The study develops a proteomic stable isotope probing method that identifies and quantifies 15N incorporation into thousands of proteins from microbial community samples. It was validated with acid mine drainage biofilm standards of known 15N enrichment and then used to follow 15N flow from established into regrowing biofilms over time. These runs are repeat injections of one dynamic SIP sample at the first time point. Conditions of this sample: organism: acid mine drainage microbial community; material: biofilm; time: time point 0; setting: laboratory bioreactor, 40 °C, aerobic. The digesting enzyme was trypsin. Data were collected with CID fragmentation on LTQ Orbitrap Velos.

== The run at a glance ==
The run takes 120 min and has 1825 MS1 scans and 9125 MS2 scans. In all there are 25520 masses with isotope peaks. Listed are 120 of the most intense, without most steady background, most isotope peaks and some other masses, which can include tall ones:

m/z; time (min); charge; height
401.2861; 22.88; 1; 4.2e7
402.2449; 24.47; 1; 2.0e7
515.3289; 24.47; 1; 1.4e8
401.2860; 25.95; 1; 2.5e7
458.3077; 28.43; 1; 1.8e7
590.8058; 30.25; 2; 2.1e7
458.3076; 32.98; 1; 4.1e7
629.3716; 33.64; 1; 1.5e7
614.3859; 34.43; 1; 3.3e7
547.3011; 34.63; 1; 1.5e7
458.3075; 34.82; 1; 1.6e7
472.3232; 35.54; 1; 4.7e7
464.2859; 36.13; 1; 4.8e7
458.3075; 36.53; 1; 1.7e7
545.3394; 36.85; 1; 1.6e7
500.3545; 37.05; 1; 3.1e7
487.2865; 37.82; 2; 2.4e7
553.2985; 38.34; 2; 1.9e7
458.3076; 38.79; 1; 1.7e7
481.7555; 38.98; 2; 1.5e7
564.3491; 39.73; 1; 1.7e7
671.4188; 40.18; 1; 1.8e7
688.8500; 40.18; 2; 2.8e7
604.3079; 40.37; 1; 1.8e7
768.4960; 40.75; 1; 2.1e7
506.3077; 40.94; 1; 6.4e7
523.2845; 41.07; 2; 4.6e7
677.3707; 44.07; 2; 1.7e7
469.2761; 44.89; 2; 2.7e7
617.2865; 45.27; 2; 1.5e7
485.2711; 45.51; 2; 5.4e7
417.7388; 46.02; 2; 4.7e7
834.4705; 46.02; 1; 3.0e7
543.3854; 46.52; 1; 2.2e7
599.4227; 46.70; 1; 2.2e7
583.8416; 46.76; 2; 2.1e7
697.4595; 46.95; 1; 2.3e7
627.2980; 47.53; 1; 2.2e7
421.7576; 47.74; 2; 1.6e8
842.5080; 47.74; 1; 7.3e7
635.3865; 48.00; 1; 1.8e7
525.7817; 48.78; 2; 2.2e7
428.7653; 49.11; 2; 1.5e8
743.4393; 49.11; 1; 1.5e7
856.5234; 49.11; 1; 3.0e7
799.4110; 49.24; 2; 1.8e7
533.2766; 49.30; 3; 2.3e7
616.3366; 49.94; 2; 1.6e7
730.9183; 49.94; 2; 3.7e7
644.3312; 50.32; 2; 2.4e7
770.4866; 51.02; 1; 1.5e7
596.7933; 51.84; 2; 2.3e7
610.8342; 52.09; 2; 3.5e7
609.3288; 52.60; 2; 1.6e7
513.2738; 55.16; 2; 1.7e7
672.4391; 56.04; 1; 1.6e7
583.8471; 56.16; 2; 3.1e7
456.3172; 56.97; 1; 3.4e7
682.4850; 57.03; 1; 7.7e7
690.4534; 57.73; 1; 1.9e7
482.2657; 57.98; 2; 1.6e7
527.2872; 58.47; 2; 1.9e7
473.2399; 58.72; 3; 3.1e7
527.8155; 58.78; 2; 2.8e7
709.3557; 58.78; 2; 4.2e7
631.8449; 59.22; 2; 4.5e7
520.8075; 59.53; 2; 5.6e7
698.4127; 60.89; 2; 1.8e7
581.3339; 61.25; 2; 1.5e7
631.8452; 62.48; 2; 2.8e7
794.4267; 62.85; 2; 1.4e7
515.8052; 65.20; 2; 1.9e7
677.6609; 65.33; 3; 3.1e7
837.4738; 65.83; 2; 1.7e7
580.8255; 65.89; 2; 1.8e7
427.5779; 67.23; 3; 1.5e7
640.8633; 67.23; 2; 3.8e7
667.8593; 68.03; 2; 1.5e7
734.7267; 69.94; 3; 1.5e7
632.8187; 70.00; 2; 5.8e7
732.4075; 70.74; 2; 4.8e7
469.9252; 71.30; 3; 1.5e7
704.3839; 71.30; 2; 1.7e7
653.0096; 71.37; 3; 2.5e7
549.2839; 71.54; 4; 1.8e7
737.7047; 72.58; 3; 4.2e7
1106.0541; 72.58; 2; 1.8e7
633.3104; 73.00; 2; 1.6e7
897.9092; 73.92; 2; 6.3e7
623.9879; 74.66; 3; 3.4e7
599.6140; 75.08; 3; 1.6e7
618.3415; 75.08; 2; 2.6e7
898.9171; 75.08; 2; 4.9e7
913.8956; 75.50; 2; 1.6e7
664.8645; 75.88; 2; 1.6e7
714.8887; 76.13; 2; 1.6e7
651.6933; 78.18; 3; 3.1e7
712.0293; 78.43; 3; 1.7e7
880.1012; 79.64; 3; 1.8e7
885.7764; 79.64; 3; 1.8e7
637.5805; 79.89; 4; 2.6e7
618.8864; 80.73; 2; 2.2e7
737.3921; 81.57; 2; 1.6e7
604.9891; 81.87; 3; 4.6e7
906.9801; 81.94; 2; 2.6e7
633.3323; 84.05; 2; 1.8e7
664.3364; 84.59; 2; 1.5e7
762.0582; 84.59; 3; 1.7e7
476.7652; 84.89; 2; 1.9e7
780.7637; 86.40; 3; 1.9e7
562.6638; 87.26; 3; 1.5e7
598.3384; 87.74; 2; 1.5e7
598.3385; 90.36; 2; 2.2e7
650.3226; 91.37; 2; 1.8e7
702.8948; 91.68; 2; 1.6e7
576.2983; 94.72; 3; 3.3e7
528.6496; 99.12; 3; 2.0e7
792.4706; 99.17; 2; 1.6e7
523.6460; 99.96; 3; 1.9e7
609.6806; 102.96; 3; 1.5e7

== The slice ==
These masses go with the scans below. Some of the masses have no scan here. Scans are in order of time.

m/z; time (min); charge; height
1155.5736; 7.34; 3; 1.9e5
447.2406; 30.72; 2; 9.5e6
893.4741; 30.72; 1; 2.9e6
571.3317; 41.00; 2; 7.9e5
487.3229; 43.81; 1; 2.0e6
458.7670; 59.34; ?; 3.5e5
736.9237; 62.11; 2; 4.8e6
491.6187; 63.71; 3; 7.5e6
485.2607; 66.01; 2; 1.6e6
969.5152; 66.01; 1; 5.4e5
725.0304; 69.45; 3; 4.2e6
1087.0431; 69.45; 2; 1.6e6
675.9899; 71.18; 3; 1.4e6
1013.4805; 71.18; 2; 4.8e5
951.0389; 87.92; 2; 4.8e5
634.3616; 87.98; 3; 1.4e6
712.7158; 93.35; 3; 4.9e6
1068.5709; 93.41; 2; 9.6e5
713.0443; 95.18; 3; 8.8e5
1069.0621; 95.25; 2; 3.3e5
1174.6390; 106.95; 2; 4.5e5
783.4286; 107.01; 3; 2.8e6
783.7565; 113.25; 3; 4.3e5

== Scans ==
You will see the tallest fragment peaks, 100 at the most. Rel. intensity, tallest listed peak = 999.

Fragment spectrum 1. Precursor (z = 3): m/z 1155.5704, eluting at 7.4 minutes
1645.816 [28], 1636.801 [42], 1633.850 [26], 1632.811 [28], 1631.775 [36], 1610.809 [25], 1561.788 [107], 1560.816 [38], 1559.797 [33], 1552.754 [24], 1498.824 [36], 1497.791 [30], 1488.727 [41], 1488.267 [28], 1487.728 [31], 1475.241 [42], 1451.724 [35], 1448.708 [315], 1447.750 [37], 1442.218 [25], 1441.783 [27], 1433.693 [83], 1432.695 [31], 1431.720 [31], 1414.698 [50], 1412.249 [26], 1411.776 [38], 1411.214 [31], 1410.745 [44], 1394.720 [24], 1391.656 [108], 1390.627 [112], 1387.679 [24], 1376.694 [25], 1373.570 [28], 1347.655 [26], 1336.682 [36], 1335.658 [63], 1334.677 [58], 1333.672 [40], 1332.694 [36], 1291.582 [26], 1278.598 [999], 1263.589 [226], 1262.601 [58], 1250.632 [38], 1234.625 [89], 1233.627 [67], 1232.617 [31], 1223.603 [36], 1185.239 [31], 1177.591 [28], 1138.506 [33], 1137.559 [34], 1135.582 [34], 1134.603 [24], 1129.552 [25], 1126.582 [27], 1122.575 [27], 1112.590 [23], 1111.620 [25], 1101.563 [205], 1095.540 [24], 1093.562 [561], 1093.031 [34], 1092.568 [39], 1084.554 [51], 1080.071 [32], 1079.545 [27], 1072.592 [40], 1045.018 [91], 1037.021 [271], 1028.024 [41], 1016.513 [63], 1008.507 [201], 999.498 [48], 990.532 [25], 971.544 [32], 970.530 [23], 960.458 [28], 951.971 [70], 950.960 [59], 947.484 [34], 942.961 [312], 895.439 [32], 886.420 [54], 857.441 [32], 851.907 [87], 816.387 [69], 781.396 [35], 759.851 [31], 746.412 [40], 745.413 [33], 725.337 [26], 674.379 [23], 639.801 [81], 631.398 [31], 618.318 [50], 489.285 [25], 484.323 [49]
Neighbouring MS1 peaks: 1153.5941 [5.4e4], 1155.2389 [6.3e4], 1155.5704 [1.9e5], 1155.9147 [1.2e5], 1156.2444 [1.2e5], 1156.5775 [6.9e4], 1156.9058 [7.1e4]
Leading candidate: EVGGTDLATNMAMVGAIASILGIPSM(ox)ESLEQSVR as its M+1 isotope
Probability: 0.90
Fragment assignments: 489.285 y4, 618.318 y5, 639.801 y11²⁺, 725.337 b8-H2O, 781.396 y14²⁺, 947.484 y8, 1278.598 y11, 1291.582 b13, 1387.679 y27-H2O²⁺, 1390.627 b14, 1448.708 y13, 1497.791 y14-CH4SO, 1552.754 y30-NH3²⁺, 1561.788 y14, 1631.775 b17

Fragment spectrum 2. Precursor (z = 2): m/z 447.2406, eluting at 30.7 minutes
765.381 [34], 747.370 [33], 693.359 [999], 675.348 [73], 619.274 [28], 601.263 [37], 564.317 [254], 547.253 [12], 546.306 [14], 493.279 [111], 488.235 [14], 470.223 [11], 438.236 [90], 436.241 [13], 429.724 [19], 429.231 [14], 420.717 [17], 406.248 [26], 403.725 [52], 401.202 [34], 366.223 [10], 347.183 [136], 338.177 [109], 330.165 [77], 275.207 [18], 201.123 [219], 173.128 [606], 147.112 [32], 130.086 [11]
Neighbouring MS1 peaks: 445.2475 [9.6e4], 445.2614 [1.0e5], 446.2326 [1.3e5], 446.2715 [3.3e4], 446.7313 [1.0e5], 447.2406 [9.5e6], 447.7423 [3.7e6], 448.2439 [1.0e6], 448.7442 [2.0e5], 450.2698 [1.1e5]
Leading candidate: SIEASMKK
Probability: 0.99
Fragment assignments: 130.086 y1-NH3, 147.112 y1, 173.128 a2, 201.123 b2, 275.207 y2, 330.165 b3, 338.177 y6-H2O²⁺, 347.183 y6²⁺, 401.202 b4, 403.725 y7²⁺, 406.248 y3, 438.236 precursor-H2O²⁺, 470.223 b5-H2O, 488.235 b5, 493.279 y4, 546.306 y5-H2O, 564.317 y5, 601.263 b6-H2O, 619.274 b6, 675.348 y6-H2O, 693.359 y6, 747.370 b7

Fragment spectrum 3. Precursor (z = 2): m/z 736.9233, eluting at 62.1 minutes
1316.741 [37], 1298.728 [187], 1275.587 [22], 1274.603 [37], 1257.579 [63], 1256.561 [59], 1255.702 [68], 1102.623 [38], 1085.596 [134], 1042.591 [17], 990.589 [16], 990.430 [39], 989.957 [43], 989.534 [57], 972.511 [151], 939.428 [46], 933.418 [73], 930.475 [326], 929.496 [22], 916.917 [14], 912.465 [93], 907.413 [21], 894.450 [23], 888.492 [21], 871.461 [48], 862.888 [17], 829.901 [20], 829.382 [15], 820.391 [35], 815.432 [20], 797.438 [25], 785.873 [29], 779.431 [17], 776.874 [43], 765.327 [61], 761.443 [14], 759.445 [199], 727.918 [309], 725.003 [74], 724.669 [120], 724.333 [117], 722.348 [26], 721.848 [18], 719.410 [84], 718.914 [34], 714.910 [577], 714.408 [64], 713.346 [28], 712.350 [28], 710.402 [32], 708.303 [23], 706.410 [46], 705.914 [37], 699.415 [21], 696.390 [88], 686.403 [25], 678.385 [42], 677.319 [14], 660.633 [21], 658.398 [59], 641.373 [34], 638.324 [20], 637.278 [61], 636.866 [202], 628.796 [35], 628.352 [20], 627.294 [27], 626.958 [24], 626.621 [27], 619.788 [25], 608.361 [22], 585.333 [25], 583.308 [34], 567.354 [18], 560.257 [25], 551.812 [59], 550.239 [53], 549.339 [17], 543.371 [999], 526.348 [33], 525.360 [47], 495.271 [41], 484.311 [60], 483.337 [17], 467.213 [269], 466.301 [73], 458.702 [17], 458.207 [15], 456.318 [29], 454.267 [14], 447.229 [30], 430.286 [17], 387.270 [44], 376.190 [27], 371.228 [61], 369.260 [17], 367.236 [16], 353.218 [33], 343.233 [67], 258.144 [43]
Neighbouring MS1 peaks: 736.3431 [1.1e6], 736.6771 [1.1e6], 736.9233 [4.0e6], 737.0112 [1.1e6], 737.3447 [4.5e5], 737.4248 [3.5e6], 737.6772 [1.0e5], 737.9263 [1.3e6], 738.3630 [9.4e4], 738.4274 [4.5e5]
Leading candidate: TVGIITETDLVRR
Probability: 0.70
Other contenders: TVGIITETDIVRR - 0.30
Fragment assignments under the best match: 258.144 b3, 343.233 a4, 353.218 b4-H2O, 369.260 int LVR, 371.228 b4, 430.286 y3, 456.318 a5, 466.301 b5-H2O, 484.311 b5, 495.271 y8²⁺, 525.360 y4-H2O, 526.348 y4-NH3, 543.371 y4, 551.812 y9²⁺, 567.354 b6-H2O, 628.352 y11-NH3²⁺, 636.866 y11²⁺, 641.373 y5-NH3, 658.398 y5, 686.403 y12²⁺, 696.390 b7-H2O, 714.408 b7, 727.918 precursor-H2O²⁺, 759.445 y6, 797.438 b8-H2O, 871.461 y7-NH3, 888.492 y7, 912.465 b9-H2O, 930.475 b9, 972.511 y8-NH3, 989.534 y8, 1085.596 y9-NH3, 1102.623 y9, 1255.702 y11-NH3, 1298.728 b12

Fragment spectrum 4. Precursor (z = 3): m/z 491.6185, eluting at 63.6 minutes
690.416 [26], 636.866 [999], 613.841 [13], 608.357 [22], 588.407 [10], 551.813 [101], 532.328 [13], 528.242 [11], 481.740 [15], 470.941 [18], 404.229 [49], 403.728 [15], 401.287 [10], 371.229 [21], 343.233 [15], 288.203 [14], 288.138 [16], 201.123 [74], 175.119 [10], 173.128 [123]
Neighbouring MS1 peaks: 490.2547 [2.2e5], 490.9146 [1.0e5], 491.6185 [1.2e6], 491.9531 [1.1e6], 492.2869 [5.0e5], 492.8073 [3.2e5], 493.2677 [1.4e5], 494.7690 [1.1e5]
Leading candidate: TVGIITETDLVRR
Probability: 0.65
Other contenders: TVGIITETDIVRR - 0.25
Fragment assignments under the best match: 173.128 a2, 175.119 y1, 201.123 b2, 343.233 a4, 371.229 b4, 551.813 y9²⁺, 608.357 y10²⁺, 636.866 y11²⁺

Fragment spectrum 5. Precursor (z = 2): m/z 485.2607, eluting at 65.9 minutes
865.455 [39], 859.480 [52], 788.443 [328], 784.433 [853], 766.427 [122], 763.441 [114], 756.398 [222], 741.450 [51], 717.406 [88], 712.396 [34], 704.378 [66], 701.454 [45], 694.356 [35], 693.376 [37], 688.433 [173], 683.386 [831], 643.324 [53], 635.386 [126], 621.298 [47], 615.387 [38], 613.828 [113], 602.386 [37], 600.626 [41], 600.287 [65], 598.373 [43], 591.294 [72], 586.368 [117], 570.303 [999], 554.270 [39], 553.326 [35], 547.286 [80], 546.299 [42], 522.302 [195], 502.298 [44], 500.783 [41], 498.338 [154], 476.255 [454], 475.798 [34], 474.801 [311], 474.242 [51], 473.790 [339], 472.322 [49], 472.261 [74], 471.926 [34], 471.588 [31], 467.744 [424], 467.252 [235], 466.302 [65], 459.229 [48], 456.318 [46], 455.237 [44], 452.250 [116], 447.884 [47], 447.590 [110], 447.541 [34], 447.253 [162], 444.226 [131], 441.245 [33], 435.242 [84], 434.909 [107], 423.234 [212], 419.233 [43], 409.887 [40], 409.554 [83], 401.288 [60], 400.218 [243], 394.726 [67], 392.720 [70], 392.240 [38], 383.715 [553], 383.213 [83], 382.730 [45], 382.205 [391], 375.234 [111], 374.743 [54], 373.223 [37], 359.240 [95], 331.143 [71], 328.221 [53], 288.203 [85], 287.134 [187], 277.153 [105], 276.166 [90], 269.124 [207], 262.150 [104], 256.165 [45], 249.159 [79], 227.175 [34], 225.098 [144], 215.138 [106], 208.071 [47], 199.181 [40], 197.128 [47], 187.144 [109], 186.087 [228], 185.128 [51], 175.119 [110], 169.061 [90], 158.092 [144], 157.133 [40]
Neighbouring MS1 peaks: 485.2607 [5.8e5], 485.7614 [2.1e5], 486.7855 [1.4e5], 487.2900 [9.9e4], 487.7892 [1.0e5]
Leading candidate: NATIFFTR
Probability: 0.99
Fragment assignments: 158.092 a2, 169.061 b2-NH3, 175.119 y1, 186.087 b2, 187.144 int TI-CO, 197.128 int TI-H2O, 215.138 int TI, 269.124 b3-H2O, 276.166 y2, 287.134 b3, 382.205 b4-H2O, 383.715 y6-H2O²⁺, 392.720 y6²⁺, 400.218 b4, 419.233 y7-H2O²⁺, 423.234 y3, 476.255 precursor-H2O²⁺, 547.286 b5, 570.303 y4, 683.386 y5, 694.356 b6, 766.427 y6-H2O, 784.433 y6

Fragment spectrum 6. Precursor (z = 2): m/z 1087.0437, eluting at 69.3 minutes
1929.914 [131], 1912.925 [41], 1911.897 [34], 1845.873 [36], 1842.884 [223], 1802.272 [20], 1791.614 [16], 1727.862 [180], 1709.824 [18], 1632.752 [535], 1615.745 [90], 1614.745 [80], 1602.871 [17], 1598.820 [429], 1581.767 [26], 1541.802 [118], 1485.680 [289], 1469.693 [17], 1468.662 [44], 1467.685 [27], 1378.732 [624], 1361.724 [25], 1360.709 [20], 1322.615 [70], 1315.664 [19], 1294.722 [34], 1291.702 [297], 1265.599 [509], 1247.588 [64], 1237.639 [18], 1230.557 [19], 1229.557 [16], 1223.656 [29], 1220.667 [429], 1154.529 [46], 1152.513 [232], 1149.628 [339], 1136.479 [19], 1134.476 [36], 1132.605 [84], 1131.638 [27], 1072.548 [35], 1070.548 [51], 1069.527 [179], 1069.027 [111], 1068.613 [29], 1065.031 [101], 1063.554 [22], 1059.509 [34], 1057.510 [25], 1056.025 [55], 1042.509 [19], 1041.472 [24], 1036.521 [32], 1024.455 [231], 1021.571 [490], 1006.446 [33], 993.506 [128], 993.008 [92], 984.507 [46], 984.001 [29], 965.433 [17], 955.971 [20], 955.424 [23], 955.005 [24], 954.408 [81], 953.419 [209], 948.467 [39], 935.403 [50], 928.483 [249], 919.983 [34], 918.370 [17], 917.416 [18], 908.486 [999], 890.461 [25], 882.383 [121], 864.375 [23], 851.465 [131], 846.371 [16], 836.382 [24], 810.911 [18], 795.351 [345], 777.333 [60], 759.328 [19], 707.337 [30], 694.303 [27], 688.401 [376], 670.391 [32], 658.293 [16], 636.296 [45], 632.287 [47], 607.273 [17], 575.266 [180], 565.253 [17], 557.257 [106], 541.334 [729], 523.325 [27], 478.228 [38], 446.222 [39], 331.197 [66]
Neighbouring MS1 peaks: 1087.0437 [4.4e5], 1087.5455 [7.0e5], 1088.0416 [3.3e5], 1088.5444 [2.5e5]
Leading candidate: TSEKEGYSAAQIGYFPISPK
Probability: 0.99
Fragment assignments: 331.197 y3, 446.222 b4, 478.228 int KEGY, 523.325 y5-H2O, 541.334 y5, 557.257 b5-H2O, 575.266 b5, 632.287 b6, 670.391 y6-H2O, 688.401 y6, 777.333 b7-H2O, 795.351 b7, 851.465 y7, 864.375 b8-H2O, 882.383 b8, 908.486 y8, 928.483 y17²⁺, 935.403 b9-H2O, 953.419 b9, 984.001 y18-H2O²⁺, 984.507 y18-H2O²⁺+i, 993.008 y18²⁺, 993.506 y18²⁺+i, 1006.446 b10-H2O, 1021.571 y9, 1024.455 b10, 1036.521 y19²⁺, 1132.605 y10-NH3, 1149.628 y10, 1152.513 b11, 1220.667 y11, 1247.588 b12-H2O, 1265.599 b12, 1291.702 y12, 1322.615 b13, 1378.732 y13, 1467.685 b14-H2O, 1468.662 b14-NH3, 1485.680 b14, 1541.802 y14, 1598.820 y15, 1614.745 b15-H2O, 1615.745 b15-H2O+i, 1632.752 b15, 1727.862 y16, 1842.884 b17, 1911.897 b18-H2O, 1929.914 b18

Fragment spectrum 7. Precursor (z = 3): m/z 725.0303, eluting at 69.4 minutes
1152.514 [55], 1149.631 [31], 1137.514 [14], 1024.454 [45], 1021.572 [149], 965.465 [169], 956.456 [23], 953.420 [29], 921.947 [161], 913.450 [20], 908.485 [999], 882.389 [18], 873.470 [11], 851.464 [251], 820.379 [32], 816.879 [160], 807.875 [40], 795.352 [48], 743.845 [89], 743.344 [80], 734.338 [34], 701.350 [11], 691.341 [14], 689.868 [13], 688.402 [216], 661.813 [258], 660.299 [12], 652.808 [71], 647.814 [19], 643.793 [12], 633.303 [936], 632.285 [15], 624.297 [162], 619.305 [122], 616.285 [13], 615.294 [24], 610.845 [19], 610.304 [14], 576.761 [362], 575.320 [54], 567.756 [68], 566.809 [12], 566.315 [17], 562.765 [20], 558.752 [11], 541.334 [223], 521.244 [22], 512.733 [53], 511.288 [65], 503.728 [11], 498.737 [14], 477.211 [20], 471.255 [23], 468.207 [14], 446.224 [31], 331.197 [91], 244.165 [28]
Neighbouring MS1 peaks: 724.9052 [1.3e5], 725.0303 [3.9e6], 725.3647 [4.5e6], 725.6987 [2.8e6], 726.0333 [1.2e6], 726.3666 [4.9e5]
The same neutral mass as scan 6, at another charge and at about the same time. Shared peaks include that scan's b11, y3, y5, y6, y7, y8, y9 and y10.
Leading candidate: TSEKEGYSAAQIGYFPISPK
Probability: 0.99
Fragment assignments: 244.165 y2, 331.197 y3, 446.224 b4, 468.207 b9-H2O²⁺, 477.211 b9²⁺, 503.728 b10-H2O²⁺, 511.288 y9²⁺, 512.733 b10²⁺, 541.334 y5, 566.315 y10-H2O²⁺, 566.809 y10-NH3²⁺, 567.756 b11-H2O²⁺, 575.320 y10²⁺, 576.761 b11²⁺, 624.297 b12-H2O²⁺, 632.285 b6, 633.303 b12²⁺, 652.808 b13-H2O²⁺, 661.813 b13²⁺, 688.402 y6, 689.868 y13²⁺, 734.338 b14-H2O²⁺, 743.344 b14²⁺, 743.845 b14²⁺+i, 795.352 b7, 807.875 b15-H2O²⁺, 816.879 b15²⁺, 851.464 y7, 882.389 b8, 908.485 y8, 921.947 b17²⁺, 953.420 b9, 956.456 b18-H2O²⁺, 965.465 b18²⁺, 1021.572 y9, 1024.454 b10, 1149.631 y10, 1152.514 b11

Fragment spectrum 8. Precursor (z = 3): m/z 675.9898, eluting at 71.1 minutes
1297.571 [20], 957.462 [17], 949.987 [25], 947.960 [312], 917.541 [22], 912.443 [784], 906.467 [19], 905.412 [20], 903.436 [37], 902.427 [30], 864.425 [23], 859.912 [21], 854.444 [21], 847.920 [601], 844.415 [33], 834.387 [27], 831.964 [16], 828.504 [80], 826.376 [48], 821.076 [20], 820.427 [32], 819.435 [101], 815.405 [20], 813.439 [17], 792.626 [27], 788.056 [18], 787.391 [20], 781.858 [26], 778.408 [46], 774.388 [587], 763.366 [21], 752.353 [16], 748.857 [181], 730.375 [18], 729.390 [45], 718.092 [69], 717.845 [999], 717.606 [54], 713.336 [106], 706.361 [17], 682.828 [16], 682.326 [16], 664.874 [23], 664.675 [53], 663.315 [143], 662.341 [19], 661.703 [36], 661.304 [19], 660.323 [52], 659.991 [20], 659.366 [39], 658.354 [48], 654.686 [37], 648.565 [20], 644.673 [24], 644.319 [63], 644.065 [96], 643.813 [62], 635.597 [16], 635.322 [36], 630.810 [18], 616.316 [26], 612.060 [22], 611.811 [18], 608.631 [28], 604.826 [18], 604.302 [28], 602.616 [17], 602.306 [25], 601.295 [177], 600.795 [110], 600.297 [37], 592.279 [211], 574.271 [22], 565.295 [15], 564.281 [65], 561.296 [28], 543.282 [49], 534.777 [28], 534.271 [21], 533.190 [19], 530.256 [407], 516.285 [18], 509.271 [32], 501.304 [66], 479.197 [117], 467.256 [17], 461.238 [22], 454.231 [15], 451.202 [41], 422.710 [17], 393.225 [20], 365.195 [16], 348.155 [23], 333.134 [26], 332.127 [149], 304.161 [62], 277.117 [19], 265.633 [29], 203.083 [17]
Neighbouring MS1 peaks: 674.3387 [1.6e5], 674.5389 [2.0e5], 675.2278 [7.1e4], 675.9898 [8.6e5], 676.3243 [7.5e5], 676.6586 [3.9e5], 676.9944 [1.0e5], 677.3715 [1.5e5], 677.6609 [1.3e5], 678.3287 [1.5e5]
Leading candidate: MAEFLAYDQIDKAPEER
Probability: 0.99
Fragment assignments: 203.083 b2, 265.633 y4²⁺, 277.117 int EF, 304.161 y2, 332.127 b3, 348.155 int AEF, 365.195 y6²⁺, 422.710 y7²⁺, 451.202 a4, 461.238 int AEFL, 479.197 b4, 530.256 y4, 543.282 y9²⁺, 564.281 a5, 574.271 b5-H2O, 592.279 b5, 600.795 y10²⁺, 601.295 y5, 608.631 y15³⁺, 635.322 a6, 663.315 b6, 682.326 y11²⁺, 682.828 y11²⁺+i, 713.336 b12²⁺, 717.845 y12²⁺, 729.390 y6, 748.857 b13²⁺, 774.388 y13²⁺, 826.376 b7, 844.415 y7, 847.920 y14²⁺, 903.436 y15-H2O²⁺, 912.443 y15²⁺, 947.960 y16²⁺, 1297.571 b11

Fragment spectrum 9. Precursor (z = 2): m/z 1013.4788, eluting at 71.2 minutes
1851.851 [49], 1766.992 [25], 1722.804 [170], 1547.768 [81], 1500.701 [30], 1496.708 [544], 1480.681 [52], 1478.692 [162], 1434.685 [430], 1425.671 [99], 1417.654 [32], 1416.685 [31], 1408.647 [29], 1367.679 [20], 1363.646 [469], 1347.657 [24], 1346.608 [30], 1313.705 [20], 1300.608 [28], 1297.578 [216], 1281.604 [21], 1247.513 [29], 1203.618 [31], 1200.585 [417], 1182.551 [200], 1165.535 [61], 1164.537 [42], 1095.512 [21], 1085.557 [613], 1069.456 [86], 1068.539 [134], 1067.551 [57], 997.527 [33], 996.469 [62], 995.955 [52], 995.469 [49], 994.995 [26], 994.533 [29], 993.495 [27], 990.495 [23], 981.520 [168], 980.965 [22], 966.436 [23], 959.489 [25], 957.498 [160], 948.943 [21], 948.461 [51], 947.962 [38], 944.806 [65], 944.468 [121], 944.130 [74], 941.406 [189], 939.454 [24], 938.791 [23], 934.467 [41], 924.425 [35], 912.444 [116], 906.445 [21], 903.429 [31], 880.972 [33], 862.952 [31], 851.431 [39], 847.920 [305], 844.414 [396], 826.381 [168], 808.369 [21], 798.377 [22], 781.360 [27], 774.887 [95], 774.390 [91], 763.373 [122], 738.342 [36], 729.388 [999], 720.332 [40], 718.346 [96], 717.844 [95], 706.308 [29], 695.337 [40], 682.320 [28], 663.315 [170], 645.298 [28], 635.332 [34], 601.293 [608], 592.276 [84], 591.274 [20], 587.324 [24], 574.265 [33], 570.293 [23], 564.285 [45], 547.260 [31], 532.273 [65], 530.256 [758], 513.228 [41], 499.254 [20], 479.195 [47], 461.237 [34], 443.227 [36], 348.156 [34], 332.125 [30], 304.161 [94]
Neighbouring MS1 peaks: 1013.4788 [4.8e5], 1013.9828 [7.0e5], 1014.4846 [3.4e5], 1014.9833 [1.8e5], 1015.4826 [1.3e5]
Same neutral mass as scan 8, at another charge and at about the same time. The peaks in common include that scan's y6, y7, y11²⁺, y12²⁺, y13²⁺, y14²⁺, y15²⁺ and y16²⁺.
Leading candidate: MAEFLAYDQIDKAPEER
Probability: 0.99
Fragment assignments: 304.161 y2, 332.125 b3, 348.156 int AEF, 461.237 int AEFL, 479.195 b4, 513.228 y4-NH3, 530.256 y4, 564.285 a5, 574.265 b5-H2O, 592.276 b5, 601.293 y5, 663.315 b6, 682.320 y11²⁺, 717.844 y12²⁺, 718.346 y12²⁺+i, 729.388 y6, 774.390 y13²⁺, 774.887 y13²⁺+i, 808.369 b7-H2O, 826.381 b7, 844.414 y7, 847.920 y14²⁺, 903.429 y15-H2O²⁺, 912.444 y15²⁺, 939.454 y16-NH3²⁺, 941.406 b8, 947.962 y16²⁺, 948.461 y16²⁺+i, 957.498 y8, 1067.551 y9-H2O, 1068.539 y9-NH3, 1069.456 b9, 1085.557 y9, 1164.537 b10-H2O, 1182.551 b10, 1200.585 y10, 1297.578 b11, 1346.608 y11-NH3, 1363.646 y11, 1408.647 b12-NH3, 1416.685 y12-H2O, 1417.654 y12-NH3, 1425.671 b12, 1434.685 y12, 1478.692 b13-H2O, 1496.708 b13, 1547.768 y13, 1722.804 b15, 1851.851 b16

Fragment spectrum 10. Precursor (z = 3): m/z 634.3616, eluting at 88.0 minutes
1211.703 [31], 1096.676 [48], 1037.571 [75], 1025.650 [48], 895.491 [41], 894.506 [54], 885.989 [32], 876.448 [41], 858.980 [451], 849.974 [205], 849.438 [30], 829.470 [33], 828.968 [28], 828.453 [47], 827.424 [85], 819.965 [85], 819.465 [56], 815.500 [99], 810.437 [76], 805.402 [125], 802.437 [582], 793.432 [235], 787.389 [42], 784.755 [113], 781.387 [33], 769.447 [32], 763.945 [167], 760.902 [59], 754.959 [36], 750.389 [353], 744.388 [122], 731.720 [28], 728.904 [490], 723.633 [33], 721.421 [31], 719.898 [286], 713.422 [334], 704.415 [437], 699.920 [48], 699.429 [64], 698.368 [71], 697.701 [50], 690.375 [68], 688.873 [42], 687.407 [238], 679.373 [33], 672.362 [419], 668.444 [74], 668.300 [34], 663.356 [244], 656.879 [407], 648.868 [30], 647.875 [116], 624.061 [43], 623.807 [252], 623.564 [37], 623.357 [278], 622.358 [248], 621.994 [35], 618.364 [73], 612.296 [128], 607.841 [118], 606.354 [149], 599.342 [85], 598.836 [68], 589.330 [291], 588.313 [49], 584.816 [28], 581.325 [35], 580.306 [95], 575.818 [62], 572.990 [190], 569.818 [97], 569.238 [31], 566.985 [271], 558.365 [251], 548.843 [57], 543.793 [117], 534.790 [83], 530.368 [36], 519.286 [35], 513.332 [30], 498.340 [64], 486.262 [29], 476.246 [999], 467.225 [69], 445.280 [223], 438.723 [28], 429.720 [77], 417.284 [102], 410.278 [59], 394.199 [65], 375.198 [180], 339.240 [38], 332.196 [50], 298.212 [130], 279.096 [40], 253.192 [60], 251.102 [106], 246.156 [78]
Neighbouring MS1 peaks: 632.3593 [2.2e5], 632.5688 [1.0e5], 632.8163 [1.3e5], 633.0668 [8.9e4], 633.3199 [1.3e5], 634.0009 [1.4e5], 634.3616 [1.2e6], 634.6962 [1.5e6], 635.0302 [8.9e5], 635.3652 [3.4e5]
Leading candidate: IALFLEKPIADTLTEAR
Probability: 0.99
Fragment assignments: 246.156 y2, 298.212 b3, 332.196 int ALF, 339.240 int KPI, 375.198 y3, 394.199 y7-H2O²⁺, 410.278 int KPIA, 417.284 a4, 429.720 y8-H2O²⁺, 438.723 y8²⁺, 445.280 b4, 476.246 y4, 486.262 y9-H2O²⁺, 530.368 a5, 534.790 y10-H2O²⁺, 543.793 y10²⁺, 548.843 b10²⁺, 558.365 b5, 572.990 y15³⁺, 589.330 y5, 598.836 y11-H2O²⁺, 599.342 y11-H2O²⁺+i, 606.354 b11²⁺, 607.841 y11²⁺, 647.875 b12-H2O²⁺, 656.879 b12²⁺, 663.356 y12-H2O²⁺, 672.362 y12²⁺, 687.407 b6, 690.375 y6, 704.415 b13-H2O²⁺, 713.422 b13²⁺, 719.898 y13-H2O²⁺, 728.904 y13²⁺, 763.945 b14²⁺, 787.389 y7-H2O, 793.432 y14-H2O²⁺, 802.437 y14²⁺, 805.402 y7, 815.500 b7, 819.465 b15-H2O²⁺, 819.965 b15-H2O²⁺+i, 849.974 y15-H2O²⁺, 858.980 y15²⁺, 876.448 y8, 885.989 y16-NH3²⁺, 894.506 y16²⁺, 1096.676 b10, 1211.703 b11

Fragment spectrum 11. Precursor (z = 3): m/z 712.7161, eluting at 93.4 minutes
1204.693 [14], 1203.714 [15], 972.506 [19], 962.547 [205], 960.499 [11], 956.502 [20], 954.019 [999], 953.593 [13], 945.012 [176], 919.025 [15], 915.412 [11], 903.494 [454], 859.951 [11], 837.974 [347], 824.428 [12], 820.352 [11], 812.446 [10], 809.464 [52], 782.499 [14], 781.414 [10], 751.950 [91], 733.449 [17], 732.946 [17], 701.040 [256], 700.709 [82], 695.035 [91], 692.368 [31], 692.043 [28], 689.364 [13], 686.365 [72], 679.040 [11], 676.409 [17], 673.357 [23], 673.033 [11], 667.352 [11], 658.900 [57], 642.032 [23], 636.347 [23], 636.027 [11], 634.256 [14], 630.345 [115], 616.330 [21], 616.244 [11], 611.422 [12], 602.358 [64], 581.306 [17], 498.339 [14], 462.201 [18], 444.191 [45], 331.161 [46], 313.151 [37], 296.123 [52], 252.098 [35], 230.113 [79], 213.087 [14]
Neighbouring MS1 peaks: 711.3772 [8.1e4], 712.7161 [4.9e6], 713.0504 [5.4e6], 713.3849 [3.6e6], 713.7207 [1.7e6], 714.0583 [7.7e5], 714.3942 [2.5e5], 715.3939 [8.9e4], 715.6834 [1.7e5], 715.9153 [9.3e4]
Leading candidate: TQTMGDSVIPVLITVYKDR
Probability: 0.99
Fragment assignments: 213.087 b2-NH3, 230.113 b2, 313.151 b3-H2O, 331.161 b3, 444.191 b4-H2O, 462.201 b4, 581.306 y4, 602.358 y10²⁺, 616.244 b6-H2O, 634.256 b6, 636.347 y17³⁺, 658.900 y11²⁺, 751.950 y13²⁺, 781.414 y6, 809.464 y14²⁺, 820.352 b8, 837.974 y15²⁺, 903.494 y16²⁺, 945.012 y17-H2O²⁺, 954.019 y17²⁺, 972.506 b18-H2O²⁺, 1203.714 y10

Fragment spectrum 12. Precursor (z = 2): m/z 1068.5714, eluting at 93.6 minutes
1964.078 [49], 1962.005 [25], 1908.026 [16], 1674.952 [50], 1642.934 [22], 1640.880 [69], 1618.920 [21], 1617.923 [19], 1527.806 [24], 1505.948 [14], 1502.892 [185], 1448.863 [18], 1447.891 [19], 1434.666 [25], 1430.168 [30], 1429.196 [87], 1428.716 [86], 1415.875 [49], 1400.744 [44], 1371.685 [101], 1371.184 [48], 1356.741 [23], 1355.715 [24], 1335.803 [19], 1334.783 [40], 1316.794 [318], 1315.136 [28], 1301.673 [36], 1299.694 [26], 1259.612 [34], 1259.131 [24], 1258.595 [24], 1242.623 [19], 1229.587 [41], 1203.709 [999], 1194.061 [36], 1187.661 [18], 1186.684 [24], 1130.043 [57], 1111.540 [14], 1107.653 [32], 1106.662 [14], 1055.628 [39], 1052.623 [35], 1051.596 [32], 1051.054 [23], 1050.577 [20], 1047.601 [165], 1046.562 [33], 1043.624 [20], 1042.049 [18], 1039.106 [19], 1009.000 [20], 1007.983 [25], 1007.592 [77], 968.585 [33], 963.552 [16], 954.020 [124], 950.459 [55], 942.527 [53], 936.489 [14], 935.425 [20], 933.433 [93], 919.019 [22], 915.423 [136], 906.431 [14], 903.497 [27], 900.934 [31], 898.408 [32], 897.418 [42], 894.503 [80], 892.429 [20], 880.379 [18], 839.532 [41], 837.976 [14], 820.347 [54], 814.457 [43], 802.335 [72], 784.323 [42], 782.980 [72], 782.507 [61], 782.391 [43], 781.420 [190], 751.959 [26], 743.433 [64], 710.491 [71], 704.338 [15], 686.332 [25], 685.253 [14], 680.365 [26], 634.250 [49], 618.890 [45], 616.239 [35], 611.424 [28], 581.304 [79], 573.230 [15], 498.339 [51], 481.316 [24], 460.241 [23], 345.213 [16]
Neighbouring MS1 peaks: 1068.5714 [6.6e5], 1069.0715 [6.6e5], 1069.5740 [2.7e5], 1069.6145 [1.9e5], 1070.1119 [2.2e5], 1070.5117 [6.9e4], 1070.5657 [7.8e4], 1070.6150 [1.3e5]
Same neutral mass as scan 11, at another charge and at about the same time. The peaks in common include scan 11's b8, y4, y6, y10, y13²⁺, y15²⁺, y16²⁺ and y17²⁺.
Leading candidate: TQTMGDSVIPVLITVYKDR
Probability: 0.99
Fragment assignments: 581.304 y4, 616.239 b6-H2O, 634.250 b6, 680.365 y5, 743.433 y13-NH3²⁺, 751.959 y13²⁺, 781.420 y6, 802.335 b8-H2O, 820.347 b8, 837.976 y15²⁺, 894.503 y7, 903.497 y16²⁺, 915.423 b9-H2O, 933.433 b9, 954.020 y17²⁺, 1007.592 y8, 1106.662 y9, 1111.540 b11-H2O, 1186.684 y10-NH3, 1203.709 y10, 1242.623 b12, 1316.794 y11, 1355.715 b13, 1415.875 y12, 1502.892 y13, 1617.923 y14, 1618.920 y14+i, 1674.952 y15, 1962.005 b18

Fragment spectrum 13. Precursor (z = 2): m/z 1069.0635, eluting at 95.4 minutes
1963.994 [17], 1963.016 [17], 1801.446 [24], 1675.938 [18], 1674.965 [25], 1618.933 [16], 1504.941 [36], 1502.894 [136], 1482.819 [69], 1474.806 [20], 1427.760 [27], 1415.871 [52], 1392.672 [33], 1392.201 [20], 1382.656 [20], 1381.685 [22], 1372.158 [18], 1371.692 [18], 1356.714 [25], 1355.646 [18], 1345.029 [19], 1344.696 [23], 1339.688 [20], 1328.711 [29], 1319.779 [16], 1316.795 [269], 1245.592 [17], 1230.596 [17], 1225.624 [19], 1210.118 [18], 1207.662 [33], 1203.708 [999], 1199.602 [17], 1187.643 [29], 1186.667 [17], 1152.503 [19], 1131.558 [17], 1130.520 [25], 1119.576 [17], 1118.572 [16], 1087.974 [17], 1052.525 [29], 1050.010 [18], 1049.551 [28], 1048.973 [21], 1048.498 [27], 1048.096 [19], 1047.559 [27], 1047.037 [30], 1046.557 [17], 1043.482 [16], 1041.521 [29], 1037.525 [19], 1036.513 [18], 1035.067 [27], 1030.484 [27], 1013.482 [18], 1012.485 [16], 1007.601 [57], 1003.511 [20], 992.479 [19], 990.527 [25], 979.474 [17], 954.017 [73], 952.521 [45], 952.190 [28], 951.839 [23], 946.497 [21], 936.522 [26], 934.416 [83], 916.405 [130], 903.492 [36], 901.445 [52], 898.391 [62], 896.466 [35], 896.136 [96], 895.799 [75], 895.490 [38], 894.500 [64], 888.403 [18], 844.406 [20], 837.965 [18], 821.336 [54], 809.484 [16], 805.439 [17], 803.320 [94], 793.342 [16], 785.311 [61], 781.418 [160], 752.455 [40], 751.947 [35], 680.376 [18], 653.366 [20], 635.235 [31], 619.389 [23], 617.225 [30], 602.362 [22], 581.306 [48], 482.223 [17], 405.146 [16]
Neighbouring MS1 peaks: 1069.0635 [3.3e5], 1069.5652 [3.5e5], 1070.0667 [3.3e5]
Compared with scan 12, the neutral mass is about 0.98 Da heavier. The peaks in common include scan 12's y11, y12, y13, y13²⁺, y15, y15²⁺, y16²⁺ and y17²⁺. Moved by the same mass: that scan's b6 to 635.235, b8 to 821.336, b9 to 934.416, b13 to 1356.714, b18 to 1963.016.
Leading candidate: TQ(deam)TMGDSVIPVLITVYKDR
Probability: 0.98
Fragment assignments: 405.146 int TMGD, 581.306 y4, 602.362 y10²⁺, 617.225 b6-H2O, 635.235 b6, 680.376 y5, 751.947 y13²⁺, 752.455 y13²⁺+i, 781.418 y6, 793.342 a8, 803.320 b8-H2O, 821.336 b8, 837.965 y15²⁺, 894.500 y7, 903.492 y16²⁺, 916.405 b9-H2O, 934.416 b9, 954.017 y17²⁺, 1007.601 y8, 1130.520 b11, 1186.667 y10-NH3, 1203.708 y10, 1225.624 b12-H2O, 1316.795 y11, 1328.711 a13, 1339.688 b13-NH3, 1356.714 b13, 1415.871 y12, 1502.894 y13, 1674.965 y15, 1963.016 b18

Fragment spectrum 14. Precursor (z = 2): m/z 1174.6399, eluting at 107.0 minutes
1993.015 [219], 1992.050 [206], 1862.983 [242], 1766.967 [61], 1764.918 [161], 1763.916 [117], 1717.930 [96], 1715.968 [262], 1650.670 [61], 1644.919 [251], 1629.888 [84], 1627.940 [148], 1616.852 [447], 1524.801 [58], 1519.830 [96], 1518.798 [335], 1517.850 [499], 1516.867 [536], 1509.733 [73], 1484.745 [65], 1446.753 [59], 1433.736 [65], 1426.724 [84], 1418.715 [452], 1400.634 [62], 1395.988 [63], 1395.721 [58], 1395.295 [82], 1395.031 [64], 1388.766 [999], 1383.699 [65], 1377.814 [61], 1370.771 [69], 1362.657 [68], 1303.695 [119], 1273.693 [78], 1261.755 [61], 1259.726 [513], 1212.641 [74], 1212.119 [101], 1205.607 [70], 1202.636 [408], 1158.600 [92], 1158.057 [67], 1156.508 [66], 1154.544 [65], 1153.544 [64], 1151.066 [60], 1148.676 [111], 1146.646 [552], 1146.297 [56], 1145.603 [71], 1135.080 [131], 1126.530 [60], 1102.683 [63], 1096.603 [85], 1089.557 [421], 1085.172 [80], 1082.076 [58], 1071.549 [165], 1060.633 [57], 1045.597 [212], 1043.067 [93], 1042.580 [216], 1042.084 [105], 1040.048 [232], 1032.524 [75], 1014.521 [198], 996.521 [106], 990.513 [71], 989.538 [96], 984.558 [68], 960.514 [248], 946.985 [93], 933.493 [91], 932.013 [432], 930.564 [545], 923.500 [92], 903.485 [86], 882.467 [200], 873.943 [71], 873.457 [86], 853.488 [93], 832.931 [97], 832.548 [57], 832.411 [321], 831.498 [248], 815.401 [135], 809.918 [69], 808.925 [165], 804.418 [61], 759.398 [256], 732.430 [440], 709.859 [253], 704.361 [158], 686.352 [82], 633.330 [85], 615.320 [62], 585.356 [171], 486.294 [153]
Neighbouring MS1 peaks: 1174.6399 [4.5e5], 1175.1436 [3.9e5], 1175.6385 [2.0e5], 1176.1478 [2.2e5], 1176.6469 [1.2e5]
Leading candidate: VGITDFAQKEITDVVFVELPK
Probability: 0.99
Fragment assignments: 486.294 y4, 585.356 y5, 615.320 b6-H2O, 633.330 b6, 686.352 b7-H2O, 704.361 b7, 709.859 b13²⁺, 732.430 y6, 759.398 b14²⁺, 808.925 b15²⁺, 815.401 b8-NH3, 831.498 y7, 832.411 b8, 873.457 b16-H2O²⁺, 873.943 b16-NH3²⁺, 882.467 b16²⁺, 923.500 b17-NH3²⁺, 930.564 y8, 932.013 b17²⁺, 960.514 b9, 989.538 y17²⁺, 996.521 b18²⁺, 1040.048 y18²⁺, 1045.597 y9, 1071.549 b10-H2O, 1089.557 b10, 1096.603 y19²⁺, 1146.646 y10, 1202.636 b11, 1259.726 y11, 1303.695 b12, 1370.771 y12-H2O, 1388.766 y12, 1418.715 b13, 1516.867 y13, 1616.852 b15, 1644.919 y14, 1715.968 y15, 1763.916 b16, 1764.918 b16+i, 1862.983 b17, 1992.050 b18

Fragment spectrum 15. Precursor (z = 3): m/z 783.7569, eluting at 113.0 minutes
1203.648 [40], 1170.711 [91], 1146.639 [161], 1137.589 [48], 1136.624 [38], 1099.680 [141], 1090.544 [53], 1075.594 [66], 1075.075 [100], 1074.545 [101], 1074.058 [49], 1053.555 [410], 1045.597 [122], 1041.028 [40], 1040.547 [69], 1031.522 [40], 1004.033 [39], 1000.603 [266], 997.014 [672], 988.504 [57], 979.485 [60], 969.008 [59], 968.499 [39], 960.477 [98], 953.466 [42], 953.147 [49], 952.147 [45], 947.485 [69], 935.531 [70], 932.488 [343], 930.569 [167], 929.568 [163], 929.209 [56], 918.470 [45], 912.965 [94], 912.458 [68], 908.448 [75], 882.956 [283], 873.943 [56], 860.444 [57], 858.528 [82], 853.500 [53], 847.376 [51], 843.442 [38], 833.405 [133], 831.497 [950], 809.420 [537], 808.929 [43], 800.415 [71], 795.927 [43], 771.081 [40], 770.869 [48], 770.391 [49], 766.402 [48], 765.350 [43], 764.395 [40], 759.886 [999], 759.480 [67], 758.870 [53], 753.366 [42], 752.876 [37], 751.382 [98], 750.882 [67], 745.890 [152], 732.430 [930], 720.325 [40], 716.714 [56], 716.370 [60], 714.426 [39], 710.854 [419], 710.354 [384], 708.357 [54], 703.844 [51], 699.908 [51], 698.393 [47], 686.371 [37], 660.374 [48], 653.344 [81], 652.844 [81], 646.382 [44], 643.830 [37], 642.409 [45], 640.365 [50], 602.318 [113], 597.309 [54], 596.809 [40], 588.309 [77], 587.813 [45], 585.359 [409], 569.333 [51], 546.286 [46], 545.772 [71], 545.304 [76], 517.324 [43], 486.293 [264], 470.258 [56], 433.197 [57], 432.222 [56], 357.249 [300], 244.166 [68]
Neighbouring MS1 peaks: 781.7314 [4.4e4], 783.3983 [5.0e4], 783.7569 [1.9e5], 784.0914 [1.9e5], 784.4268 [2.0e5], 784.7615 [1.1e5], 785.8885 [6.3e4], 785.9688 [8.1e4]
Against scan 14, this peptide measures about 0.98 Da heavier. The peaks in common include that scan's y4, y5, y6, y7, y8, y9 and y10. Shifted by that mass, divided by the ion's charge: that scan's b8 to 833.405, b10 to 1090.544, b13²⁺ to 710.354, b14²⁺ to 759.886, b15²⁺ to 809.420.
Leading candidate: VGITDFAQ(deam)KEITDVVFVELPK
Probability: 0.90
Fragment assignments: 244.166 y2, 357.249 y3, 486.293 y4, 545.772 b10²⁺, 585.359 y5, 602.318 b11²⁺, 643.830 b12-H2O²⁺, 652.844 b12²⁺, 653.344 b12²⁺+i, 686.371 y12-NH3²⁺, 710.354 b13²⁺, 710.854 b13²⁺+i, 714.426 y6-H2O, 732.430 y6, 750.882 b14-H2O²⁺, 751.382 b14-NH3²⁺, 759.886 b14²⁺, 800.415 b15-H2O²⁺, 809.420 b15²⁺, 831.497 y7, 833.405 b8, 873.943 b16-H2O²⁺, 882.956 b16²⁺, 930.569 y8, 932.488 b17²⁺, 988.504 b18-NH3²⁺, 997.014 b18²⁺, 1040.547 y18²⁺, 1045.597 y9, 1053.555 b19²⁺, 1090.544 b10, 1146.639 y10

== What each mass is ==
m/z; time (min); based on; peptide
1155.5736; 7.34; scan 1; EVGGTDLATNMAMVGAIASILGIPSM(ox)ESLEQSVR as its M+1 isotope
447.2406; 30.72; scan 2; SIEASMKK
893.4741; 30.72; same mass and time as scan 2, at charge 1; SIEASMKK
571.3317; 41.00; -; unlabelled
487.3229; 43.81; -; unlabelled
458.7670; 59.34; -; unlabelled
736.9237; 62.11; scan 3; TVGIITETDLVRR (I or L uncertain)
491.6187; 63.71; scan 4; TVGIITETDLVRR (I or L uncertain)
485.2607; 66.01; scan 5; NATIFFTR
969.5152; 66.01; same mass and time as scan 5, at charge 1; NATIFFTR
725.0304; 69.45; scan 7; TSEKEGYSAAQIGYFPISPK
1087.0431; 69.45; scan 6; TSEKEGYSAAQIGYFPISPK
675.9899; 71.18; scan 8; MAEFLAYDQIDKAPEER
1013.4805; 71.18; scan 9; MAEFLAYDQIDKAPEER
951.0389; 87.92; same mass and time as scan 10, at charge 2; IALFLEKPIADTLTEAR
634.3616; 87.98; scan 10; IALFLEKPIADTLTEAR
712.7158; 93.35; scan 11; TQTMGDSVIPVLITVYKDR
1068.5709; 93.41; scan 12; TQTMGDSVIPVLITVYKDR
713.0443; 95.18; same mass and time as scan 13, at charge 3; TQ(deam)TMGDSVIPVLITVYKDR
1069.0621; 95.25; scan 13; TQ(deam)TMGDSVIPVLITVYKDR
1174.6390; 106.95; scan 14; VGITDFAQKEITDVVFVELPK
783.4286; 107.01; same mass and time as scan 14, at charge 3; VGITDFAQKEITDVVFVELPK
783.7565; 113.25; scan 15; VGITDFAQ(deam)KEITDVVFVELPK